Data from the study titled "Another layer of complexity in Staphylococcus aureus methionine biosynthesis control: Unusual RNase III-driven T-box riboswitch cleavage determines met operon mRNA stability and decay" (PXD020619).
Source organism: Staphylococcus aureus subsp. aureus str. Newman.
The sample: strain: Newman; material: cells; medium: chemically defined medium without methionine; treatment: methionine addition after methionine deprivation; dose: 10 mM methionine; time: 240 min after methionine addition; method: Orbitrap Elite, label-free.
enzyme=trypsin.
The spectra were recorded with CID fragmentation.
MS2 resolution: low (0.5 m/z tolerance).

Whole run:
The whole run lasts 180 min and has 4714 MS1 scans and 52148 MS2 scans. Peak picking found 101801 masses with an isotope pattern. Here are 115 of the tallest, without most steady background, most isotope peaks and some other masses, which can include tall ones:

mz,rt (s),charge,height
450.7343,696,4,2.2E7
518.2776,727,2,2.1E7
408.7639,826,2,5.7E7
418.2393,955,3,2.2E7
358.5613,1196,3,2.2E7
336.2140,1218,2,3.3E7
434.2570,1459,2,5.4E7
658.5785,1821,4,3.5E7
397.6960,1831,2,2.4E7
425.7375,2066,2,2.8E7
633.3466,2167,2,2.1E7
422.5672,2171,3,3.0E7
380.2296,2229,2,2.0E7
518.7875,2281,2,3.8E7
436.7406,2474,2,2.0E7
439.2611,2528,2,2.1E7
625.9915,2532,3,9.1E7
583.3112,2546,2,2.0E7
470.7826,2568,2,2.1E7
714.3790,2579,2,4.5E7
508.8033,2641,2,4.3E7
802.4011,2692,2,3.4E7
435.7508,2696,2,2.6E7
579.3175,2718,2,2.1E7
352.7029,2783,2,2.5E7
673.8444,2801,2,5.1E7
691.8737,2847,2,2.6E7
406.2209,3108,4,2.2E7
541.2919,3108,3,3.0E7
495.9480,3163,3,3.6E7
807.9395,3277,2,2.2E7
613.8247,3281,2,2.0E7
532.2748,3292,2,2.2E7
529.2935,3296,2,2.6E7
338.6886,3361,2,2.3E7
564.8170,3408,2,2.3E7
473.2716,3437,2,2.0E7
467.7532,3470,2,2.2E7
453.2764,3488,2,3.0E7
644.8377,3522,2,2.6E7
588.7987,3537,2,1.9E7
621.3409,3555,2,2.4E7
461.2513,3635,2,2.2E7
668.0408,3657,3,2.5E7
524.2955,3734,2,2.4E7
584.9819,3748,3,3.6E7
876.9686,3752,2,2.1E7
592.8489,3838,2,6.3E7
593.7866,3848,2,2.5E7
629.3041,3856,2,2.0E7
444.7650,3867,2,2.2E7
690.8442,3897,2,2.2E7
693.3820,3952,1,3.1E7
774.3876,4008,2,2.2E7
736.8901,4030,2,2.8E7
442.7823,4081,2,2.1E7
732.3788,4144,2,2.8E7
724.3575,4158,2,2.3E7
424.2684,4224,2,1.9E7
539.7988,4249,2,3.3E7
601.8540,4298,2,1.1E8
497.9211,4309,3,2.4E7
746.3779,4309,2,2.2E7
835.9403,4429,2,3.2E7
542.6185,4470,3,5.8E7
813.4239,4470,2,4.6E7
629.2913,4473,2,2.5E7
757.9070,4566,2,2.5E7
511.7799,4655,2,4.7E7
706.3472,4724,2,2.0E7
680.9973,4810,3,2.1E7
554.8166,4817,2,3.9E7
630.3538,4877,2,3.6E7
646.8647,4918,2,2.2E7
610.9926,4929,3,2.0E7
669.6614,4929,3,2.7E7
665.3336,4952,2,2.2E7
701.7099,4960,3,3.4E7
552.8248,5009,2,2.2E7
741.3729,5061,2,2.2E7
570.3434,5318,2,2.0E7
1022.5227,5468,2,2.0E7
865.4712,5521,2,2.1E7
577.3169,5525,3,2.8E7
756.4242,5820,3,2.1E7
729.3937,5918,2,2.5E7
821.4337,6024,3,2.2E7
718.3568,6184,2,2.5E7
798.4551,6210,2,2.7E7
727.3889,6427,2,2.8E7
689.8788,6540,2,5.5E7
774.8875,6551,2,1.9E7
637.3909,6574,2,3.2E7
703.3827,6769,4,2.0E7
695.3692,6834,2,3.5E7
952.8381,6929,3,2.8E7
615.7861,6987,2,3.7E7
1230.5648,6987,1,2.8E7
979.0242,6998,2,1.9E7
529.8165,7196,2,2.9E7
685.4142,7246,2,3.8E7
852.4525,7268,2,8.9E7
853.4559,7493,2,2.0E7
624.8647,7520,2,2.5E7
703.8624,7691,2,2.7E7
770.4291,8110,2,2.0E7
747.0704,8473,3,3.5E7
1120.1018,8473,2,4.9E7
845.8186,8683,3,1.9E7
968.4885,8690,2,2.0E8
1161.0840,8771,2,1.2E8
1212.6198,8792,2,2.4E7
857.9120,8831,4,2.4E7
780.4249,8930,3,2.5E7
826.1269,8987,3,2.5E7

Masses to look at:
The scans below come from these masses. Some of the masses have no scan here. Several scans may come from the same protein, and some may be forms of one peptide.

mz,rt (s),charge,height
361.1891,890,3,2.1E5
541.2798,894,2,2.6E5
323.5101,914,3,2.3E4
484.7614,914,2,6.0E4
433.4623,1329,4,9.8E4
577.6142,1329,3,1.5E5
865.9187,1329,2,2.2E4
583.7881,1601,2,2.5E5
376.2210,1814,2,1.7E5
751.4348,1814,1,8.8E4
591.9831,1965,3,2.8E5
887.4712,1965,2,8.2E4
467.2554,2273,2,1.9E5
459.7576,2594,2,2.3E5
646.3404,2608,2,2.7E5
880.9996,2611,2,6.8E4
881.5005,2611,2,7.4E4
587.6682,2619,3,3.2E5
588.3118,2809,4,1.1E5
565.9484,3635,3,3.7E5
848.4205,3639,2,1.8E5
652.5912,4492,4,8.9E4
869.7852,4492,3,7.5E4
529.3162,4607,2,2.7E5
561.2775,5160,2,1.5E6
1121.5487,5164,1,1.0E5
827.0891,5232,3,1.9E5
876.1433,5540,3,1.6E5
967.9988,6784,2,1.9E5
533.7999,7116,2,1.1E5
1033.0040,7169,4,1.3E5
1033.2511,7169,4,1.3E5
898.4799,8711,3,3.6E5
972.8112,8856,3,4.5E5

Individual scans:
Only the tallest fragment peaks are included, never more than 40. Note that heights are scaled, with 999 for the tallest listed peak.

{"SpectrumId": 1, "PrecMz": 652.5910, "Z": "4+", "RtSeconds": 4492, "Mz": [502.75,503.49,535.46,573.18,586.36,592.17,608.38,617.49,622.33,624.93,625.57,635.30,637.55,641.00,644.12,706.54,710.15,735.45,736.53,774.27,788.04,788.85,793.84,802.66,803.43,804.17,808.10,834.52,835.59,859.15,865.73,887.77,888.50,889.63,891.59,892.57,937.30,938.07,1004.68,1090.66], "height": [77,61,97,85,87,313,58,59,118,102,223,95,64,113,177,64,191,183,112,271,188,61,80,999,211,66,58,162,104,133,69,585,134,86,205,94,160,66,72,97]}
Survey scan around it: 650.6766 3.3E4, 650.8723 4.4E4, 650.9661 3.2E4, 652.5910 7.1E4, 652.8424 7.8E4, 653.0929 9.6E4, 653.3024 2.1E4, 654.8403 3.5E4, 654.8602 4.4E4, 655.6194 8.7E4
Match: KGYC[Carbamidomethyl]LLVGIGQNSTEQDADVIAKK
Conf.: 90%
Source protein: D-aminoacyl-tRNA deacylase (dtd, A6QHH5)
Assignments: {"y13++": 710.15, "y14++": 774.27, "y15++": 802.66, "y15+++": 535.46, "y16++": 859.15, "y16+++": 573.18, "y17++": 887.77, "y17+++": 592.17, "y18++": 937.30, "y22+++": 808.10, "b5+": 622.33, "b6+": 735.45, "b7+": 834.52, "b8+": 891.59, "b9+": 1004.68, "b9++": 502.75, "b6+ M+1": 736.53, "b7+ M+1": 835.59, "b8+ M+1": 892.57}

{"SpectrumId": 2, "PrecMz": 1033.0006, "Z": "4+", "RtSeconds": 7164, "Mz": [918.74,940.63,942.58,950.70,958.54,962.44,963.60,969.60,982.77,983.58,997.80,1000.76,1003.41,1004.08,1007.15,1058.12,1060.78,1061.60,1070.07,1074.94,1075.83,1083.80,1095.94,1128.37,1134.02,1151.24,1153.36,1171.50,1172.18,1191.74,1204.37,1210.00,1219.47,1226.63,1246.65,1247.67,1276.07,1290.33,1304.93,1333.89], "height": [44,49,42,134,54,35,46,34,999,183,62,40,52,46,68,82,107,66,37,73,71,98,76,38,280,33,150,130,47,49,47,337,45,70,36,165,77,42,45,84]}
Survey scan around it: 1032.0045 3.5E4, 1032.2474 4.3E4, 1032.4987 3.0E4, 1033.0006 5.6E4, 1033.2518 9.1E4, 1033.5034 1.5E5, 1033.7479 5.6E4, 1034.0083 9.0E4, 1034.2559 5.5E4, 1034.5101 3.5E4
Match: FNQLDIDLYDDKVNMGQGVPFQNDSSELLINM[Oxidation]PSKK
Conf.: 90%
Source protein: Uncharacterized protein (NWMN_1663, A0A0H3K928)
Assignments: {"y17++": 982.77, "y19++": 1060.78, "y21++": 1153.36, "y33+++": 1247.67, "b19++": 1083.80, "y31+++ or y10-NH3+": 1171.50}

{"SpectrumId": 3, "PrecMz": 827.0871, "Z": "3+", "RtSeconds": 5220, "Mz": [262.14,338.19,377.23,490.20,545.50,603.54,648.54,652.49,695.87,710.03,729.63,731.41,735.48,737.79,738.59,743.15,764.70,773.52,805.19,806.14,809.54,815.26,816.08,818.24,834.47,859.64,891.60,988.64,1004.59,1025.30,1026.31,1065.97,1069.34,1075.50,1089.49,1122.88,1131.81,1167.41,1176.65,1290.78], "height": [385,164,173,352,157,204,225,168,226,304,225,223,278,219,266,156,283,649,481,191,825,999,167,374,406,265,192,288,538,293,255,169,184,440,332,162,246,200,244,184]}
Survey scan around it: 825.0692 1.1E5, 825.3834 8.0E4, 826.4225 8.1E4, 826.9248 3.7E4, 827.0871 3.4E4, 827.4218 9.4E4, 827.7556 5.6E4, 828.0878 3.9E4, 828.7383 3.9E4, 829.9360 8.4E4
Compared with scan 1, the neutral mass is about 128.10 Da lighter. The peaks in common include scan 1's b6+, b7+, b8+ and b9+. Shifted by that mass, divided by the ion's charge: scan 1's y14++ to 710.03 (y13++ here), y15++ to 738.59 (y14++ here).
Match: KGYC[Carbamidomethyl]LLVGIGQNSTEQDADVIAK
Conf.: 99%
Source protein: D-aminoacyl-tRNA deacylase (dtd, A6QHH5)
Assignments: {"y7+": 731.41, "y8+": 859.64, "y9+": 988.64, "y10+": 1089.49, "y11+": 1176.65, "y12+": 1290.78, "y13++": 710.03, "y14++": 738.59, "b6+": 735.48, "b7+": 834.47, "b8+": 891.60, "b9+": 1004.59, "b12++": 652.49, "b13++": 695.87, "b20++": 1075.50, "b21++": 1131.81, "y14-H2O++": 729.63, "y5+ or y10++": 545.50, "y20++ or b20-H2O++": 1065.97, "b22++ or y22-H2O++": 1167.41}

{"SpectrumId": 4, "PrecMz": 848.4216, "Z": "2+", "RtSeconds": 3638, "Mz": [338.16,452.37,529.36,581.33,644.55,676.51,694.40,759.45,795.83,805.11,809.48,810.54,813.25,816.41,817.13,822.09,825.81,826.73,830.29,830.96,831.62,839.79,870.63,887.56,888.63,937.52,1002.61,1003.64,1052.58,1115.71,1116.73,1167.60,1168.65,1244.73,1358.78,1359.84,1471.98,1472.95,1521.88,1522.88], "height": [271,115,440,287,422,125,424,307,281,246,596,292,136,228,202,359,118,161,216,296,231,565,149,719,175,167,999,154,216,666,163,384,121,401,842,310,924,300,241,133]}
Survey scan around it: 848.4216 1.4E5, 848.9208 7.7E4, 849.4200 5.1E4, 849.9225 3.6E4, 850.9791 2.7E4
Match: SHLNELDQDDQLIR
Conf.: 99%
Source protein: Uncharacterized protein (NWMN_1663, A0A0H3K928)
Assignments: {"y4+": 529.36, "y5+": 644.55, "y6+": 759.45, "y7+": 887.56, "y8+": 1002.61, "y9+": 1115.71, "y10+": 1244.73, "y11+": 1358.78, "y12+": 1471.98, "y13++": 805.11, "b3+": 338.16, "b4+": 452.37, "b5+": 581.33, "b6+": 694.40, "b7+": 809.48, "b8+": 937.52, "b9+": 1052.58, "b10+": 1167.60, "b13+": 1521.88, "y7-NH3+": 870.63, "b6-H2O+": 676.51, "precursor-H2O++": 839.79, "b7+ M+1": 810.54, "y7+ M+1": 888.63, "y8+ M+1": 1003.64, "y9+ M+1": 1116.73, "b10+ M+1": 1168.65, "y11+ M+1": 1359.84, "y12+ M+1": 1472.95, "b13+ M+1": 1522.88}

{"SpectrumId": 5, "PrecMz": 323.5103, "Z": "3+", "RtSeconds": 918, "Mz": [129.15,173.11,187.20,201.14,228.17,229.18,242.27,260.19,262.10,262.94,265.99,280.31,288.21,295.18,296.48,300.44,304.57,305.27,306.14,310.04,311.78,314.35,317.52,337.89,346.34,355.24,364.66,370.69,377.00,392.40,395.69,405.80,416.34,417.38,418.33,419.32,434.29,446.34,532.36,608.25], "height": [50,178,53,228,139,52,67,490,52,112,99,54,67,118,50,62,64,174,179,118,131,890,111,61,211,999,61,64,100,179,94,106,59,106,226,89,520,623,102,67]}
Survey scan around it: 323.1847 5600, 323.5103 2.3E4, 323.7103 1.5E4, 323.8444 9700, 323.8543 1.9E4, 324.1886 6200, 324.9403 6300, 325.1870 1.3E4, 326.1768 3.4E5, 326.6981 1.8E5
Match: TGNHIADLK
Conf.: 98%
Source protein: Uncharacterized protein (NWMN_1663, A0A0H3K928)
Assignments: {"y2+": 260.19, "y4+": 446.34, "y5++": 280.31, "y7++": 405.80, "y8++": 434.29, "b5++": 262.10, "b7++": 355.24, "y1-H2O+": 129.15, "y2-H2O+": 242.27, "b7-H2O++": 346.34, "precursor-H2O+++": 317.52}

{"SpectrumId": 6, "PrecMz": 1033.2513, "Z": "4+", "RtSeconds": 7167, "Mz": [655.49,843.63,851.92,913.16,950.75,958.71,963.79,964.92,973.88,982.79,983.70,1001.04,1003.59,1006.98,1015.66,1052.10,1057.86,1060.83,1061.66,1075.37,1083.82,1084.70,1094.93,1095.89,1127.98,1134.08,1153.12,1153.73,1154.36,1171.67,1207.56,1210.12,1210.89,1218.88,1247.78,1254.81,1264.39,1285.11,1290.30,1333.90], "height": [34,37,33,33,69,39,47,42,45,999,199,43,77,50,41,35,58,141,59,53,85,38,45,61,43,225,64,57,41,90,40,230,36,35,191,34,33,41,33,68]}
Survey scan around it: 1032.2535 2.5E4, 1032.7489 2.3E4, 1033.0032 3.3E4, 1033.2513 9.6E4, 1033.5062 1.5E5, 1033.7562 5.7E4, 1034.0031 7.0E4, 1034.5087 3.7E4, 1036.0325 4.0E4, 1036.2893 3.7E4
Match: FNQLDIDLYDDKVNMGQGVPFQNDSSELLINM[Oxidation]PSKK at M+1
Conf.: 15%
Runners-up: FN[Deamidated]QLDIDLYDDKVNMGQGVPFQNDSSELLINM[Oxidation]PSKK [15%]; FNQLDIDLYDDKVNMGQGVPFQN[Deamidated]DSSELLINM[Oxidation]PSKK [15%]; FNQLDIDLYDDKVN[Deamidated]MGQGVPFQNDSSELLINM[Oxidation]PSKK [10%]; other [45%]
Source protein: Uncharacterized protein (NWMN_1663, A0A0H3K928), if the peptide is right
Assignments for the leading candidate: {"y17++": 982.79, "y19++": 1060.83, "y21++": 1153.12, "y22++": 1218.88, "b19++": 1083.82, "y10-NH3+ or y31+++": 1171.67}

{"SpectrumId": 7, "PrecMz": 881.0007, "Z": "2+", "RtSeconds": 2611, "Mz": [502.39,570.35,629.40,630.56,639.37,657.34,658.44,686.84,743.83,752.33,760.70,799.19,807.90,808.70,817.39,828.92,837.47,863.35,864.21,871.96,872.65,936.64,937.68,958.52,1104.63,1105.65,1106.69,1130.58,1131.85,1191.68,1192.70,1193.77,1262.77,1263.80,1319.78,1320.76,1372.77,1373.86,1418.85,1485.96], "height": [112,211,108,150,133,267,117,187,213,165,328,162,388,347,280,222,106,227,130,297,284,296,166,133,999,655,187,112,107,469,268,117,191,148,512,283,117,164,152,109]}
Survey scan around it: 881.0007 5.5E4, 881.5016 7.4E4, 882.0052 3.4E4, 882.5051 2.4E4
Match: KITVGASPAPHAEILEK
Conf.: 99%
Source protein: Lipoprotein (NWMN_0782, A0A0H3K6X5)
Assignments: {"y4+": 502.39, "y8+": 936.64, "y10+": 1104.63, "y11+": 1191.68, "y12+": 1262.77, "y13+": 1319.78, "y14+": 1418.85, "y15++": 760.70, "b6+": 570.35, "b7+": 657.34, "b12+": 1130.58, "b13++": 630.56, "b14+": 1372.77, "b15+": 1485.96, "b7-H2O+": 639.37, "a7+": 629.40, "b16++ or y16-H2O++": 807.90, "precursor-H2O++": 871.96, "b7+ M+1": 658.44, "y8+ M+1": 937.68, "y10+ M+1": 1105.65, "y11+ M+1": 1192.70, "y12+ M+1": 1263.80, "y13+ M+1": 1320.76}

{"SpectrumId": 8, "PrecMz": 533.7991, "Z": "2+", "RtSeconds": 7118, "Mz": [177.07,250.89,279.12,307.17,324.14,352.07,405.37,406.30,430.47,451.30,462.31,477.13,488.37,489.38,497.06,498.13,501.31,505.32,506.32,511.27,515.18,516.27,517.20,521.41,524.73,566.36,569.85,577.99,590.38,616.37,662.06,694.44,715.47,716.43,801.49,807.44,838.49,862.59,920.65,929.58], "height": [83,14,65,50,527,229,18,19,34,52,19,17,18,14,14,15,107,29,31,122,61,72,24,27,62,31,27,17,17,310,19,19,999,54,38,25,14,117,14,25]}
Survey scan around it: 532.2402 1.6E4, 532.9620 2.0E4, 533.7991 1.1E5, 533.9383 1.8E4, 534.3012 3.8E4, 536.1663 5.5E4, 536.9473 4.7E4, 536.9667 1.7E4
Match: [Carbamidomethyl]-FFVDAGLIK
Conf.: 85%
Runners-up: other [15%]
Source protein: Lipoprotein (NWMN_0782, A0A0H3K6X5)
Assignments: {"y4+": 430.47, "y5+": 501.31, "y6+": 616.37, "y7+": 715.47, "y8+": 862.59, "b2+": 352.07, "b3+": 451.30, "b4+": 566.36, "b7+": 807.44, "a1+": 177.07, "a2+": 324.14, "precursor-H2O++": 524.73, "y7+ M+1": 716.43}

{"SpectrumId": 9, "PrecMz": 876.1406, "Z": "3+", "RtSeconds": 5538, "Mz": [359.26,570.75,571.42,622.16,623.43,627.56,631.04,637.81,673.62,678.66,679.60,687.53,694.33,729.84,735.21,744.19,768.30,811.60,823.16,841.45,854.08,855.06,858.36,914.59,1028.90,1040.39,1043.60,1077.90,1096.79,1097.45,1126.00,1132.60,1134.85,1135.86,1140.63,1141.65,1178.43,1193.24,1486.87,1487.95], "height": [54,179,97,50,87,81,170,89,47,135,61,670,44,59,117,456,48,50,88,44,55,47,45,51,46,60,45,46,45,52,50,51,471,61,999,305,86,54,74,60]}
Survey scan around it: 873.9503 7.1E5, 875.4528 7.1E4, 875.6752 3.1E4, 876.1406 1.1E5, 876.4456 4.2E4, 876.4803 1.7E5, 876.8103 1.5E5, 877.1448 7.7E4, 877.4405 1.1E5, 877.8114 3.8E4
Match: QIVQAHPMGGIQIIPETNQVISPR
Conf.: 90%
Source protein: Uncharacterized protein (NWMN_1663, A0A0H3K928)
Assignments: {"y3+": 359.26, "y5+": 571.42, "y8+": 914.59, "y9+": 1043.60, "y10+": 1140.63, "y10++": 570.75, "y11++": 627.56, "y22++": 1193.24, "b11+": 1132.60, "b12++": 631.04, "b13++": 687.53, "b14+": 1486.87, "b14++": 744.19, "b19++": 1028.90, "b21++": 1134.85, "b22++": 1178.43, "b13-H2O++": 678.66, "b14-H2O++": 735.21, "y10+ M+1": 1141.65, "b14+ M+1": 1487.95}

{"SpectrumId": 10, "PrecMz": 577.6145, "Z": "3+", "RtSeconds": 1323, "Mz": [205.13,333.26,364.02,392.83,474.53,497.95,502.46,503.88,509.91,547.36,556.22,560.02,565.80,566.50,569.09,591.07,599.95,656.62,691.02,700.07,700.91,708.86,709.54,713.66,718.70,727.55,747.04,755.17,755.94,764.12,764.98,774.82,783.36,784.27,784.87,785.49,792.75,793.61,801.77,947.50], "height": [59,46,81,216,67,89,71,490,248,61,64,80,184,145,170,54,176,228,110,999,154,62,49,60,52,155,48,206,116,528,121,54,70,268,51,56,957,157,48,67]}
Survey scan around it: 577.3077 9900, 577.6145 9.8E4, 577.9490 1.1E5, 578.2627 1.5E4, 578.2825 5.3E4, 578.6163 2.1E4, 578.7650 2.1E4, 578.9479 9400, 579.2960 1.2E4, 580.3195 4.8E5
Match: FGQSIREEGPQSHMK
Conf.: 99%
Source protein: Phospho-N-acetylmuramoyl-pentapeptide-transferase (mraY, A6QG82)
Assignments: {"y4+": 502.46, "y6+": 727.55, "y7++": 392.83, "y10++": 599.95, "y11++": 656.62, "y12++": 700.07, "y13++": 764.12, "y13+++": 509.91, "y14++": 792.75, "b2+": 205.13, "b3+": 333.26, "b8+": 947.50, "b8++": 474.53, "y6-H2O+": 709.54, "y10-H2O++": 591.07, "y12-H2O++": 691.02, "y13-H2O++": 755.17, "y13-H2O+++": 503.88, "b13-H2O++": 718.70}

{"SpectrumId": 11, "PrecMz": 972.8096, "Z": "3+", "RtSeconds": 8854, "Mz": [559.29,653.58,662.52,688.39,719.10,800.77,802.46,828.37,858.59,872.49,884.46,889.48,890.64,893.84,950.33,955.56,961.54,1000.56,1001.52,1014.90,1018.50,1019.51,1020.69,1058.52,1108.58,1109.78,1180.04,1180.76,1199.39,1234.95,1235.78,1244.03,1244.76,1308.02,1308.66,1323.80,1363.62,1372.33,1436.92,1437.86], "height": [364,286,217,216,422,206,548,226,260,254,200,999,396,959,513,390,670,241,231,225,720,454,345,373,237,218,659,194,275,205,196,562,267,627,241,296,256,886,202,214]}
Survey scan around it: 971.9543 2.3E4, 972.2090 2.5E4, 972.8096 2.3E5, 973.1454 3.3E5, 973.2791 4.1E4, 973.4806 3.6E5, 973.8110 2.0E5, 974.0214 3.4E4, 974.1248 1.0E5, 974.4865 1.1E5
Match: MIVEQVAHTVSQLYDALESNEQQQR
Conf.: 99%
Source protein: Uncharacterized protein (NWMN_1663, A0A0H3K928)
Assignments: {"y4+": 559.29, "y5+": 688.39, "y6+": 802.46, "y7+": 889.48, "y8+": 1018.50, "b10+": 1108.58, "b12+": 1323.80, "b12++": 662.52, "b13+": 1436.92, "b13++": 719.10, "b14++": 800.77, "b16++": 893.84, "b17++": 950.33, "b18++": 1014.90, "b19++": 1058.52, "b21++": 1180.04, "b22++": 1244.03, "b23++": 1308.02, "y7-NH3+": 872.49, "y8-H2O+": 1000.56, "b12-H2O++": 653.58, "b16-H2O++": 884.46, "y7+ M+1": 890.64, "y8+ M+1": 1019.51, "b13+ M+1": 1437.86}

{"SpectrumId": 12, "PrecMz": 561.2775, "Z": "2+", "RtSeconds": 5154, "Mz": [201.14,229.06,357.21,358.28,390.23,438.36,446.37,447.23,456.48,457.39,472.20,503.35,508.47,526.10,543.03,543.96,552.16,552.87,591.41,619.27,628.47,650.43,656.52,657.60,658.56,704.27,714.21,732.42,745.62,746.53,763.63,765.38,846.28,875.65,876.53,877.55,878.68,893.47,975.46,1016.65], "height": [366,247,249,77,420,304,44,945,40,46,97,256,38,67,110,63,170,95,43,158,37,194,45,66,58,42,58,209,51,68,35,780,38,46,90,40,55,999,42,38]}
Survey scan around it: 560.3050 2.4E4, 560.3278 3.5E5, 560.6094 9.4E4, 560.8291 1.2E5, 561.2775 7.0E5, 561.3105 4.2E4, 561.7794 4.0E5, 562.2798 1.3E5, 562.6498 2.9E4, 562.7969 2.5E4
Match: DIQDFINEK
Conf.: 99%
Source protein: Lipoprotein (NWMN_0782, A0A0H3K6X5)
Assignments: {"y3+": 390.23, "y4+": 503.35, "y5+": 650.43, "y6+": 765.38, "y7+": 893.47, "y7++": 447.23, "b2+": 229.06, "b3+": 357.21, "b4+": 472.20, "b5+": 619.27, "b6+": 732.42, "b7+": 846.28, "b8+": 975.46, "y7-NH3+": 876.53, "y7-H2O++": 438.36, "a2+": 201.14, "precursor-H2O++": 552.16, "b3+ M+1": 358.28, "y7-NH3+ M+1": 877.55}

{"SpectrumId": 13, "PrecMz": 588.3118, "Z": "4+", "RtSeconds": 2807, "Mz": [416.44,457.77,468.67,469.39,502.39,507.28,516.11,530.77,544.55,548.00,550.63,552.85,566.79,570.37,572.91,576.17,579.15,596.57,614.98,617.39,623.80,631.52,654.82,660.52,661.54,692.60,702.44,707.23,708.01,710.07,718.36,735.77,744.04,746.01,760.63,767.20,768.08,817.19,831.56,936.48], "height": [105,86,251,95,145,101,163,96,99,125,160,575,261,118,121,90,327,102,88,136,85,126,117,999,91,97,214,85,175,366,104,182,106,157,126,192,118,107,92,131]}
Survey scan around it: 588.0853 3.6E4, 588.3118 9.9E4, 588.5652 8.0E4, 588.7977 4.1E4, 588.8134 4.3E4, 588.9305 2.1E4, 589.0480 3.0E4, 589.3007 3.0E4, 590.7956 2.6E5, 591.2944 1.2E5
Relative to scan 7, this peptide measures about 589.23 Da heavier. Shared peaks include scan 7's y4+, y8+ and y15++.
Match: SGSDDKKITVGASPAPHAEILEK
Conf.: 99%
Source protein: Lipoprotein (NWMN_0782, A0A0H3K6X5)
Assignments: {"y4+": 502.39, "y5+": 631.52, "y6+": 702.44, "y8+": 936.48, "y10++": 552.85, "y11++": 596.57, "y13++": 660.52, "y14++": 710.07, "y15++": 760.63, "y16++": 817.19, "b7+": 718.36, "b8+": 831.56, "b15++": 708.01, "b8++ or b13+++": 416.44}

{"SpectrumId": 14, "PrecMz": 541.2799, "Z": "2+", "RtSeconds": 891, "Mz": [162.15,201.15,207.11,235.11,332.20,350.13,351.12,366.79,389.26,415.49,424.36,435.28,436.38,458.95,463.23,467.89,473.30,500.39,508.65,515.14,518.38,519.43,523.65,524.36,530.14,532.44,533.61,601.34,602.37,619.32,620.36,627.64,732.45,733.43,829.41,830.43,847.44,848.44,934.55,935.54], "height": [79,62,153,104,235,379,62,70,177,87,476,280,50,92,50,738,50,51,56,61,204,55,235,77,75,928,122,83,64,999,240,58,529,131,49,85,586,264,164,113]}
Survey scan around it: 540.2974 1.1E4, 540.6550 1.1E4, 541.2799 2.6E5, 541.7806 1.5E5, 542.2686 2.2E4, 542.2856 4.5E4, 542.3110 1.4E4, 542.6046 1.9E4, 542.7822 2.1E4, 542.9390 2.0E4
Match: FSDITENKK
Conf.: 99%
Source protein: Lipoprotein (NWMN_0782, A0A0H3K6X5)
Assignments: {"y3+": 389.26, "y4+": 518.38, "y5+": 619.32, "y6+": 732.45, "y6++": 366.79, "y7+": 847.44, "y7++": 424.36, "y8+": 934.55, "y8++": 467.89, "b2+": 235.11, "b3+": 350.13, "b4+": 463.23, "y4-H2O+": 500.39, "y5-H2O+": 601.34, "y7-H2O+": 829.41, "y7-NH3+": 830.43, "y8-H2O++": 458.95, "b3-H2O+": 332.20, "a2+": 207.11, "precursor-H2O++": 532.44, "b3+ M+1": 351.12, "y4+ M+1": 519.43, "y5+ M+1": 620.36, "y6+ M+1": 733.43, "y7+ M+1": 848.44}

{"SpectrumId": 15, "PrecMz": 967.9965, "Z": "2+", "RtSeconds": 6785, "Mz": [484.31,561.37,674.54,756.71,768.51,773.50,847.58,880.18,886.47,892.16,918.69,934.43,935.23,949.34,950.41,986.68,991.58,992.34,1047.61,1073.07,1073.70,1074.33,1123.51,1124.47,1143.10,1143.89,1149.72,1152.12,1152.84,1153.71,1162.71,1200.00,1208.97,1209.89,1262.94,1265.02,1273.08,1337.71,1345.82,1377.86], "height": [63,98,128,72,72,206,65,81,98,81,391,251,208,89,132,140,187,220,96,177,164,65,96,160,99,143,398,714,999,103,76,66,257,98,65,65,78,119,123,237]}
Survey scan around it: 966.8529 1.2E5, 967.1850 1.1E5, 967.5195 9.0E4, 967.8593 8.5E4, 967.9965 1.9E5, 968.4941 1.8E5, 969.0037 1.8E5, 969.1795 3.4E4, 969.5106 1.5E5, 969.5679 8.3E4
Match: NQESVDIYNVVINATGAK
Conf.: 90%
Source protein: Uncharacterized protein (NWMN_1663, A0A0H3K928)
Assignments: {"y6+": 561.37, "y7+": 674.54, "y8+": 773.50, "y10+": 986.68, "y11+": 1149.72, "y12+": 1262.94, "y13+": 1377.86, "b10+": 1162.71, "b7-H2O+": 768.51}

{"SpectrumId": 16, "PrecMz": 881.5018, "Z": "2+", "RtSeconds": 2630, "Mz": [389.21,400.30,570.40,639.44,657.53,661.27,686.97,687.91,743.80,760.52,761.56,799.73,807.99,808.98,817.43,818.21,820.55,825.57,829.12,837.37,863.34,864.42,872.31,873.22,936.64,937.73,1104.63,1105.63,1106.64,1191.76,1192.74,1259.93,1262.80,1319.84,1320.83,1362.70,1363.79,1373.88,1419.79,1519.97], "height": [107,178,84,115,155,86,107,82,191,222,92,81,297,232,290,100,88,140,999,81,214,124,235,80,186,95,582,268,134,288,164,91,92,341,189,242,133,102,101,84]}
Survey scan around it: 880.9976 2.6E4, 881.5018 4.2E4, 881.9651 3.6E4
Match: KITVGASPAPHAEILEK at M+1
Conf.: 99%
Source protein: Lipoprotein (NWMN_0782, A0A0H3K6X5)
Assignments: {"y3+": 389.21, "y8+": 936.64, "y10+": 1104.63, "y11+": 1191.76, "y12+": 1262.80, "y13+": 1319.84, "y15+": 1519.97, "y15++": 760.52, "b6+": 570.40, "b7+": 657.53, "b9+": 825.57, "b14++": 686.97, "b7-H2O+": 639.44, "precursor-H2O++": 872.31, "y8+ M+1": 937.73, "y10+ M+1": 1105.63, "y11+ M+1": 1192.74, "y13+ M+1": 1320.83}

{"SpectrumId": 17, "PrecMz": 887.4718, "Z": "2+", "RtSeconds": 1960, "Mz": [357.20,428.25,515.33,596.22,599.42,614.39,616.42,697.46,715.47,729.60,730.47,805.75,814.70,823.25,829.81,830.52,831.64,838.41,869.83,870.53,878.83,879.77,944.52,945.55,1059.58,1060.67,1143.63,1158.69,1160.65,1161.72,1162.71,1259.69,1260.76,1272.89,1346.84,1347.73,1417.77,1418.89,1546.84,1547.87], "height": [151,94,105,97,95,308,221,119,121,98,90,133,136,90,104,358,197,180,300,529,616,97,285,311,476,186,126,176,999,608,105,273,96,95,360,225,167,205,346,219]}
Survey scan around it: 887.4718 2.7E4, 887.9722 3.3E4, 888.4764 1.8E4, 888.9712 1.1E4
Match: VKEASVTNDTLNNQIK
Conf.: 99%
Source protein: D-aminoacyl-tRNA deacylase (dtd, A6QHH5)
Assignments: {"y5+": 616.42, "y6+": 729.60, "y7+": 830.52, "y8+": 945.55, "y9+": 1059.58, "y10+": 1160.65, "y11+": 1259.69, "y12+": 1346.84, "y13+": 1417.77, "y14+": 1546.84, "b3+": 357.20, "b4+": 428.25, "b5+": 515.33, "b6+": 614.39, "b7+": 715.47, "b9+": 944.52, "b11+": 1158.69, "b15++": 814.70, "y5-NH3+": 599.42, "y10-NH3+": 1143.63, "b7-H2O+": 697.46, "precursor-H2O++": 878.83, "y7+ M+1": 831.64, "y9+ M+1": 1060.67, "y10+ M+1": 1161.72, "y11+ M+1": 1260.76, "y12+ M+1": 1347.73, "y14+ M+1": 1547.87}

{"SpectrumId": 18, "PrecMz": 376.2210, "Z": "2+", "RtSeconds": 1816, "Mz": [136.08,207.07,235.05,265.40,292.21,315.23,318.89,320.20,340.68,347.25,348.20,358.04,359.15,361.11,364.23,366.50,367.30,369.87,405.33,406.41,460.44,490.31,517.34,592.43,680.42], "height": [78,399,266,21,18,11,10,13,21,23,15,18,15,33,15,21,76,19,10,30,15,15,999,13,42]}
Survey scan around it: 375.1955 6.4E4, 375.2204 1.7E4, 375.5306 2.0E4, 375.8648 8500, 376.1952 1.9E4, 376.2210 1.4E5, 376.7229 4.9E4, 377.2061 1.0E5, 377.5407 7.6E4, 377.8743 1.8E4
Match: AYGLTVK
Conf.: 99%
Source protein: D-aminoacyl-tRNA deacylase (dtd, A6QHH5)
Assignments: {"y3+": 347.25, "y5+": 517.34, "y6+": 680.42, "y6++": 340.68, "b2+": 235.05, "a2+": 207.07, "precursor-H2O++": 367.30, "imm. Y": 136.08}

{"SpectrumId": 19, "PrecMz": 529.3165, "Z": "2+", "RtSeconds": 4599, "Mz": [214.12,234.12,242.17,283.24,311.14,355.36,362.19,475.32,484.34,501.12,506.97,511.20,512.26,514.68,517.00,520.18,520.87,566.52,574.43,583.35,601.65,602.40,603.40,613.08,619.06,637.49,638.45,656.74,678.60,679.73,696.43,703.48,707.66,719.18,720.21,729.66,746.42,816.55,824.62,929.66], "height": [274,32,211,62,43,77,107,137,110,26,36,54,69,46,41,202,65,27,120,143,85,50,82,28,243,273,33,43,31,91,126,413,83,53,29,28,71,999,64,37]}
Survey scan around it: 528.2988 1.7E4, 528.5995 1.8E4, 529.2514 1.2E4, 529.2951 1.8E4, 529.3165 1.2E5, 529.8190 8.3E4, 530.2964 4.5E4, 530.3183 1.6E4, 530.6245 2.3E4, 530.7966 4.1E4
Match: [Carbamidomethyl]-ALIEVLQSK
Conf.: 80%
Runners-up: other [20%]
Source protein: Lipoprotein (NWMN_0782, A0A0H3K6X5), if the peptide is right
Assignments: {"y2+": 234.12, "y3+": 362.19, "y4+": 475.32, "y5+": 574.43, "y6+": 703.48, "y7+": 816.55, "y8+": 929.66, "b2+": 242.17, "b3+": 355.36, "b4+": 484.34, "b5+": 583.35, "b6+": 696.43, "b7+": 824.62, "b6-H2O+": 678.60, "a2+": 214.12, "precursor-H2O++": 520.18}

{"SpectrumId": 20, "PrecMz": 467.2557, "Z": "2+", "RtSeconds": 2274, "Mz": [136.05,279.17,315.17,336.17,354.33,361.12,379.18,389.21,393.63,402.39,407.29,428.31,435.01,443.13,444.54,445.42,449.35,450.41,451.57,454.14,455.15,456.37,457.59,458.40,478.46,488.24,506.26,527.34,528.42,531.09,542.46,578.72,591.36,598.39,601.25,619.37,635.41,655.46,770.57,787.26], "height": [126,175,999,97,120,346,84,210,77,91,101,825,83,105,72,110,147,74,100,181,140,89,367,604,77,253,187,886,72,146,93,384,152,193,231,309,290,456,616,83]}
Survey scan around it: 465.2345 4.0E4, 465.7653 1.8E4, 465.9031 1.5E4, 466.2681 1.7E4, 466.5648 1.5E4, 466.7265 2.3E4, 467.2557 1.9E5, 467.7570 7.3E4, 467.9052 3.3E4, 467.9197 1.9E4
Match: YN[Deamidated]GAVIPAK
Conf.: 99%
Source protein: Lipoprotein (NWMN_0782, A0A0H3K6X5)
Assignments: {"y3+": 315.17, "y4+": 428.31, "y5+": 527.34, "y6+": 598.39, "y7+": 655.46, "y8+": 770.57, "b2+": 279.17, "b3+": 336.17, "b4+": 407.29, "b5+": 506.26, "b6+": 619.37, "b4-H2O+": 389.21, "b5-H2O+": 488.24, "b6-H2O+": 601.25, "a4+": 379.18, "a6+": 591.36, "precursor-H2O++": 458.40, "y5+ M+1": 528.42}

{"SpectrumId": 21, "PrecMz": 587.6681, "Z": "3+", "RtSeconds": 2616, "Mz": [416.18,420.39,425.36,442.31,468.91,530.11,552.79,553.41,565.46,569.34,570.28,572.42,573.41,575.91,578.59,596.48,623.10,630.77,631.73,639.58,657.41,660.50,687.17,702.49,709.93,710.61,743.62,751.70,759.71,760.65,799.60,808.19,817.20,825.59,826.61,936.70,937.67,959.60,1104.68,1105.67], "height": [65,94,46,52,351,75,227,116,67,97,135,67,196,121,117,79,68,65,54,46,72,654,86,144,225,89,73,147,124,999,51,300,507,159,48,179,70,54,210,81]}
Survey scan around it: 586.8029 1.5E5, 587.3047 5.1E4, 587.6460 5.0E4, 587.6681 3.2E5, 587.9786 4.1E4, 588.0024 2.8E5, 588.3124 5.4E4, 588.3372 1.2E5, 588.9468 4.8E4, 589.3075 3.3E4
Same neutral mass as scan 7, at another charge and at about the same time. Recurring here: that scan's b6+, b7+, y8+, y10+ and y15++.
Match: KITVGASPAPHAEILEK
Conf.: 99%
Source protein: Lipoprotein (NWMN_0782, A0A0H3K6X5)
Assignments: {"y6+": 702.49, "y7++": 420.39, "y8+": 936.70, "y8++": 468.91, "y10+": 1104.68, "y10++": 552.79, "y11++": 596.48, "y13++": 660.50, "y14++": 709.93, "y15++": 760.65, "y16++": 817.20, "b4+": 442.31, "b6+": 570.28, "b7+": 657.41, "b9+": 825.59, "b14++": 687.17, "b15++": 743.62, "b16++": 808.19, "y15-H2O++": 751.70, "b4-NH3+": 425.36, "b9+ M+1": 826.61, "y8+ M+1": 937.67, "y10+ M+1": 1105.67}

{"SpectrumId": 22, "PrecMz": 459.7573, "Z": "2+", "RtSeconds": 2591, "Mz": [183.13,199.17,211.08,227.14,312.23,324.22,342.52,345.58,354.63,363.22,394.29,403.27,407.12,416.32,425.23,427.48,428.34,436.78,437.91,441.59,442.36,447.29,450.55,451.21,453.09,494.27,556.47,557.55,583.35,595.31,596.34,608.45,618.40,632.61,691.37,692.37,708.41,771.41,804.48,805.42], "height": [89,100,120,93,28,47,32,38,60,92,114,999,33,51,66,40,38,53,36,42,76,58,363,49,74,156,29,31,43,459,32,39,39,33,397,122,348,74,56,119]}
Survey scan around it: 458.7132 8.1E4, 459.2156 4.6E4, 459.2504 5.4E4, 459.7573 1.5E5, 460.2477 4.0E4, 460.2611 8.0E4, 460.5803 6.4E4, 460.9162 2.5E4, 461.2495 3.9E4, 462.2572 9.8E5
Match: LPITMTSR
Conf.: 99%
Source protein: Uncharacterized protein (NWMN_1663, A0A0H3K928)
Assignments: {"y3+": 363.22, "y4+": 494.27, "y5+": 595.31, "y6+": 708.41, "y7+": 805.42, "y7++": 403.27, "b2+": 211.08, "b3+": 324.22, "b4+": 425.23, "b5+": 556.47, "y6-NH3+": 691.37, "y7-H2O++": 394.29, "a2+": 183.13, "precursor-H2O++": 450.55, "y5+ M+1": 596.34, "y6-NH3+ M+1": 692.37}

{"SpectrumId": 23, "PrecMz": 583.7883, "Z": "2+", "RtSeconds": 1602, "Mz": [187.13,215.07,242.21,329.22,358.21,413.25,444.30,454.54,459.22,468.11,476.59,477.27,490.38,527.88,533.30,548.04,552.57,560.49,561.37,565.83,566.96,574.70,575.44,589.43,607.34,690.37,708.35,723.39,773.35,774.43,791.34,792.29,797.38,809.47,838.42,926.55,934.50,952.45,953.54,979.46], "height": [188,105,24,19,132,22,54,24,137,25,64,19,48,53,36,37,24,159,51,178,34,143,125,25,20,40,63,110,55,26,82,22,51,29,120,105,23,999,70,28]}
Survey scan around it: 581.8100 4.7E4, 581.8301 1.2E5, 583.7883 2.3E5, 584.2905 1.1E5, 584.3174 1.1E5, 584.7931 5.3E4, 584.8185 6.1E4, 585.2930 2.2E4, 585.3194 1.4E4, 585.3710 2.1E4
Match: TINDYTTPNK
Conf.: 99%
Source protein: Lipoprotein (NWMN_0782, A0A0H3K6X5)
Assignments: {"y3+": 358.21, "y4+": 459.22, "y5+": 560.49, "y6+": 723.39, "y7+": 838.42, "y8+": 952.45, "y9++": 533.30, "b2+": 215.07, "b3+": 329.22, "b4+": 444.30, "b5+": 607.34, "b6+": 708.35, "b7+": 809.47, "y8-H2O+": 934.50, "b6-H2O+": 690.37, "b7-H2O+": 791.34, "a2+": 187.13, "precursor-H2O++": 574.70, "y5+ M+1": 561.37, "y8+ M+1": 953.54}

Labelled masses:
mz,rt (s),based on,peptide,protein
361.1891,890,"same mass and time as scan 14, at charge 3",FSDITENKK,Lipoprotein (A0A0H3K6X5)
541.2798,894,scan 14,FSDITENKK,Lipoprotein (A0A0H3K6X5)
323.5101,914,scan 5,TGNHIADLK,Uncharacterized protein (A0A0H3K928)
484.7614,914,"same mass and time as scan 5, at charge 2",TGNHIADLK,Uncharacterized protein (A0A0H3K928)
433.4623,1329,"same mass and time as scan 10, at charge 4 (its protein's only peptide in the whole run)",FGQSIREEGPQSHMK,mraY (rests on one peptide)
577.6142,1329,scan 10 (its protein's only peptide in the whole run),FGQSIREEGPQSHMK,mraY (rests on one peptide)
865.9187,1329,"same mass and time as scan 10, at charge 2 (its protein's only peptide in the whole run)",FGQSIREEGPQSHMK,mraY (rests on one peptide)
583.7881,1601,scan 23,TINDYTTPNK,Lipoprotein (A0A0H3K6X5)
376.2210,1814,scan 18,AYGLTVK,dtd
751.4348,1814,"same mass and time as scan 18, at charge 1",AYGLTVK,dtd
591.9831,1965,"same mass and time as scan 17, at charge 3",VKEASVTNDTLNNQIK,dtd
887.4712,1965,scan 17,VKEASVTNDTLNNQIK,dtd
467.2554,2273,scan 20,YN[Deamidated]GAVIPAK,Lipoprotein (A0A0H3K6X5)
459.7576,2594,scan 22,LPITMTSR,Uncharacterized protein (A0A0H3K928)
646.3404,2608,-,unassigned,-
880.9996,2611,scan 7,KITVGASPAPHAEILEK,Lipoprotein (A0A0H3K6X5)
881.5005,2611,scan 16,KITVGASPAPHAEILEK at M+1,Lipoprotein (A0A0H3K6X5)
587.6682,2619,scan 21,KITVGASPAPHAEILEK,Lipoprotein (A0A0H3K6X5)
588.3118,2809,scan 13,SGSDDKKITVGASPAPHAEILEK,Lipoprotein (A0A0H3K6X5)
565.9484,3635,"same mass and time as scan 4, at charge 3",SHLNELDQDDQLIR,Uncharacterized protein (A0A0H3K928)
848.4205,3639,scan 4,SHLNELDQDDQLIR,Uncharacterized protein (A0A0H3K928)
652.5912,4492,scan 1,KGYC[Carbamidomethyl]LLVGIGQNSTEQDADVIAKK,dtd
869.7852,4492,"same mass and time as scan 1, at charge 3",KGYC[Carbamidomethyl]LLVGIGQNSTEQDADVIAKK,dtd
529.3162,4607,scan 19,[Carbamidomethyl]-ALIEVLQSK (uncertain),"Lipoprotein (A0A0H3K6X5), if the peptide is right"
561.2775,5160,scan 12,DIQDFINEK,Lipoprotein (A0A0H3K6X5)
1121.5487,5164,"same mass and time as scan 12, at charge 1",DIQDFINEK,Lipoprotein (A0A0H3K6X5)
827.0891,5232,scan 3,KGYC[Carbamidomethyl]LLVGIGQNSTEQDADVIAK,dtd
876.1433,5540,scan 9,QIVQAHPMGGIQIIPETNQVISPR,Uncharacterized protein (A0A0H3K928)
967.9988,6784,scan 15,NQESVDIYNVVINATGAK,Uncharacterized protein (A0A0H3K928)
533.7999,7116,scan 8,[Carbamidomethyl]-FFVDAGLIK,Lipoprotein (A0A0H3K6X5)
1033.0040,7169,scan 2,FNQLDIDLYDDKVNMGQGVPFQNDSSELLINM[Oxidation]PSKK,Uncharacterized protein (A0A0H3K928)
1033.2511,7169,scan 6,FNQLDIDLYDDKVNMGQGVPFQNDSSELLINM[Oxidation]PSKK at M+1 (only a guess),"Uncharacterized protein (A0A0H3K928), if the peptide is right"
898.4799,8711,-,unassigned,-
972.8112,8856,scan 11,MIVEQVAHTVSQLYDALESNEQQQR,Uncharacterized protein (A0A0H3K928)

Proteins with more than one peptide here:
- Scans 1, 3, 17 and 18: 4 peptides of D-aminoacyl-tRNA deacylase (dtd, A6QHH5). These scans cover residues 8-47 and 114-120 of its 150 residues.
- Scans 2, 4, 5, 9, 11, 15 and 22: 7 peptides of Uncharacterized protein (NWMN_1663, A0A0H3K928). These scans cover residues 25-60, 216-223, 286-294, 386-417, 423-446 and 472-496 of its 500 residues. Scan 6 may belong here too.
- Scans 7, 8, 12, 13, 14, 16, 20, 21 and 23: 7 peptides of Lipoprotein (NWMN_0782, A0A0H3K6X5). These scans cover residues 26-48, 64-73, 147-155, 167-175 and 256-273 of its 273 residues. Scan 19 may belong here too.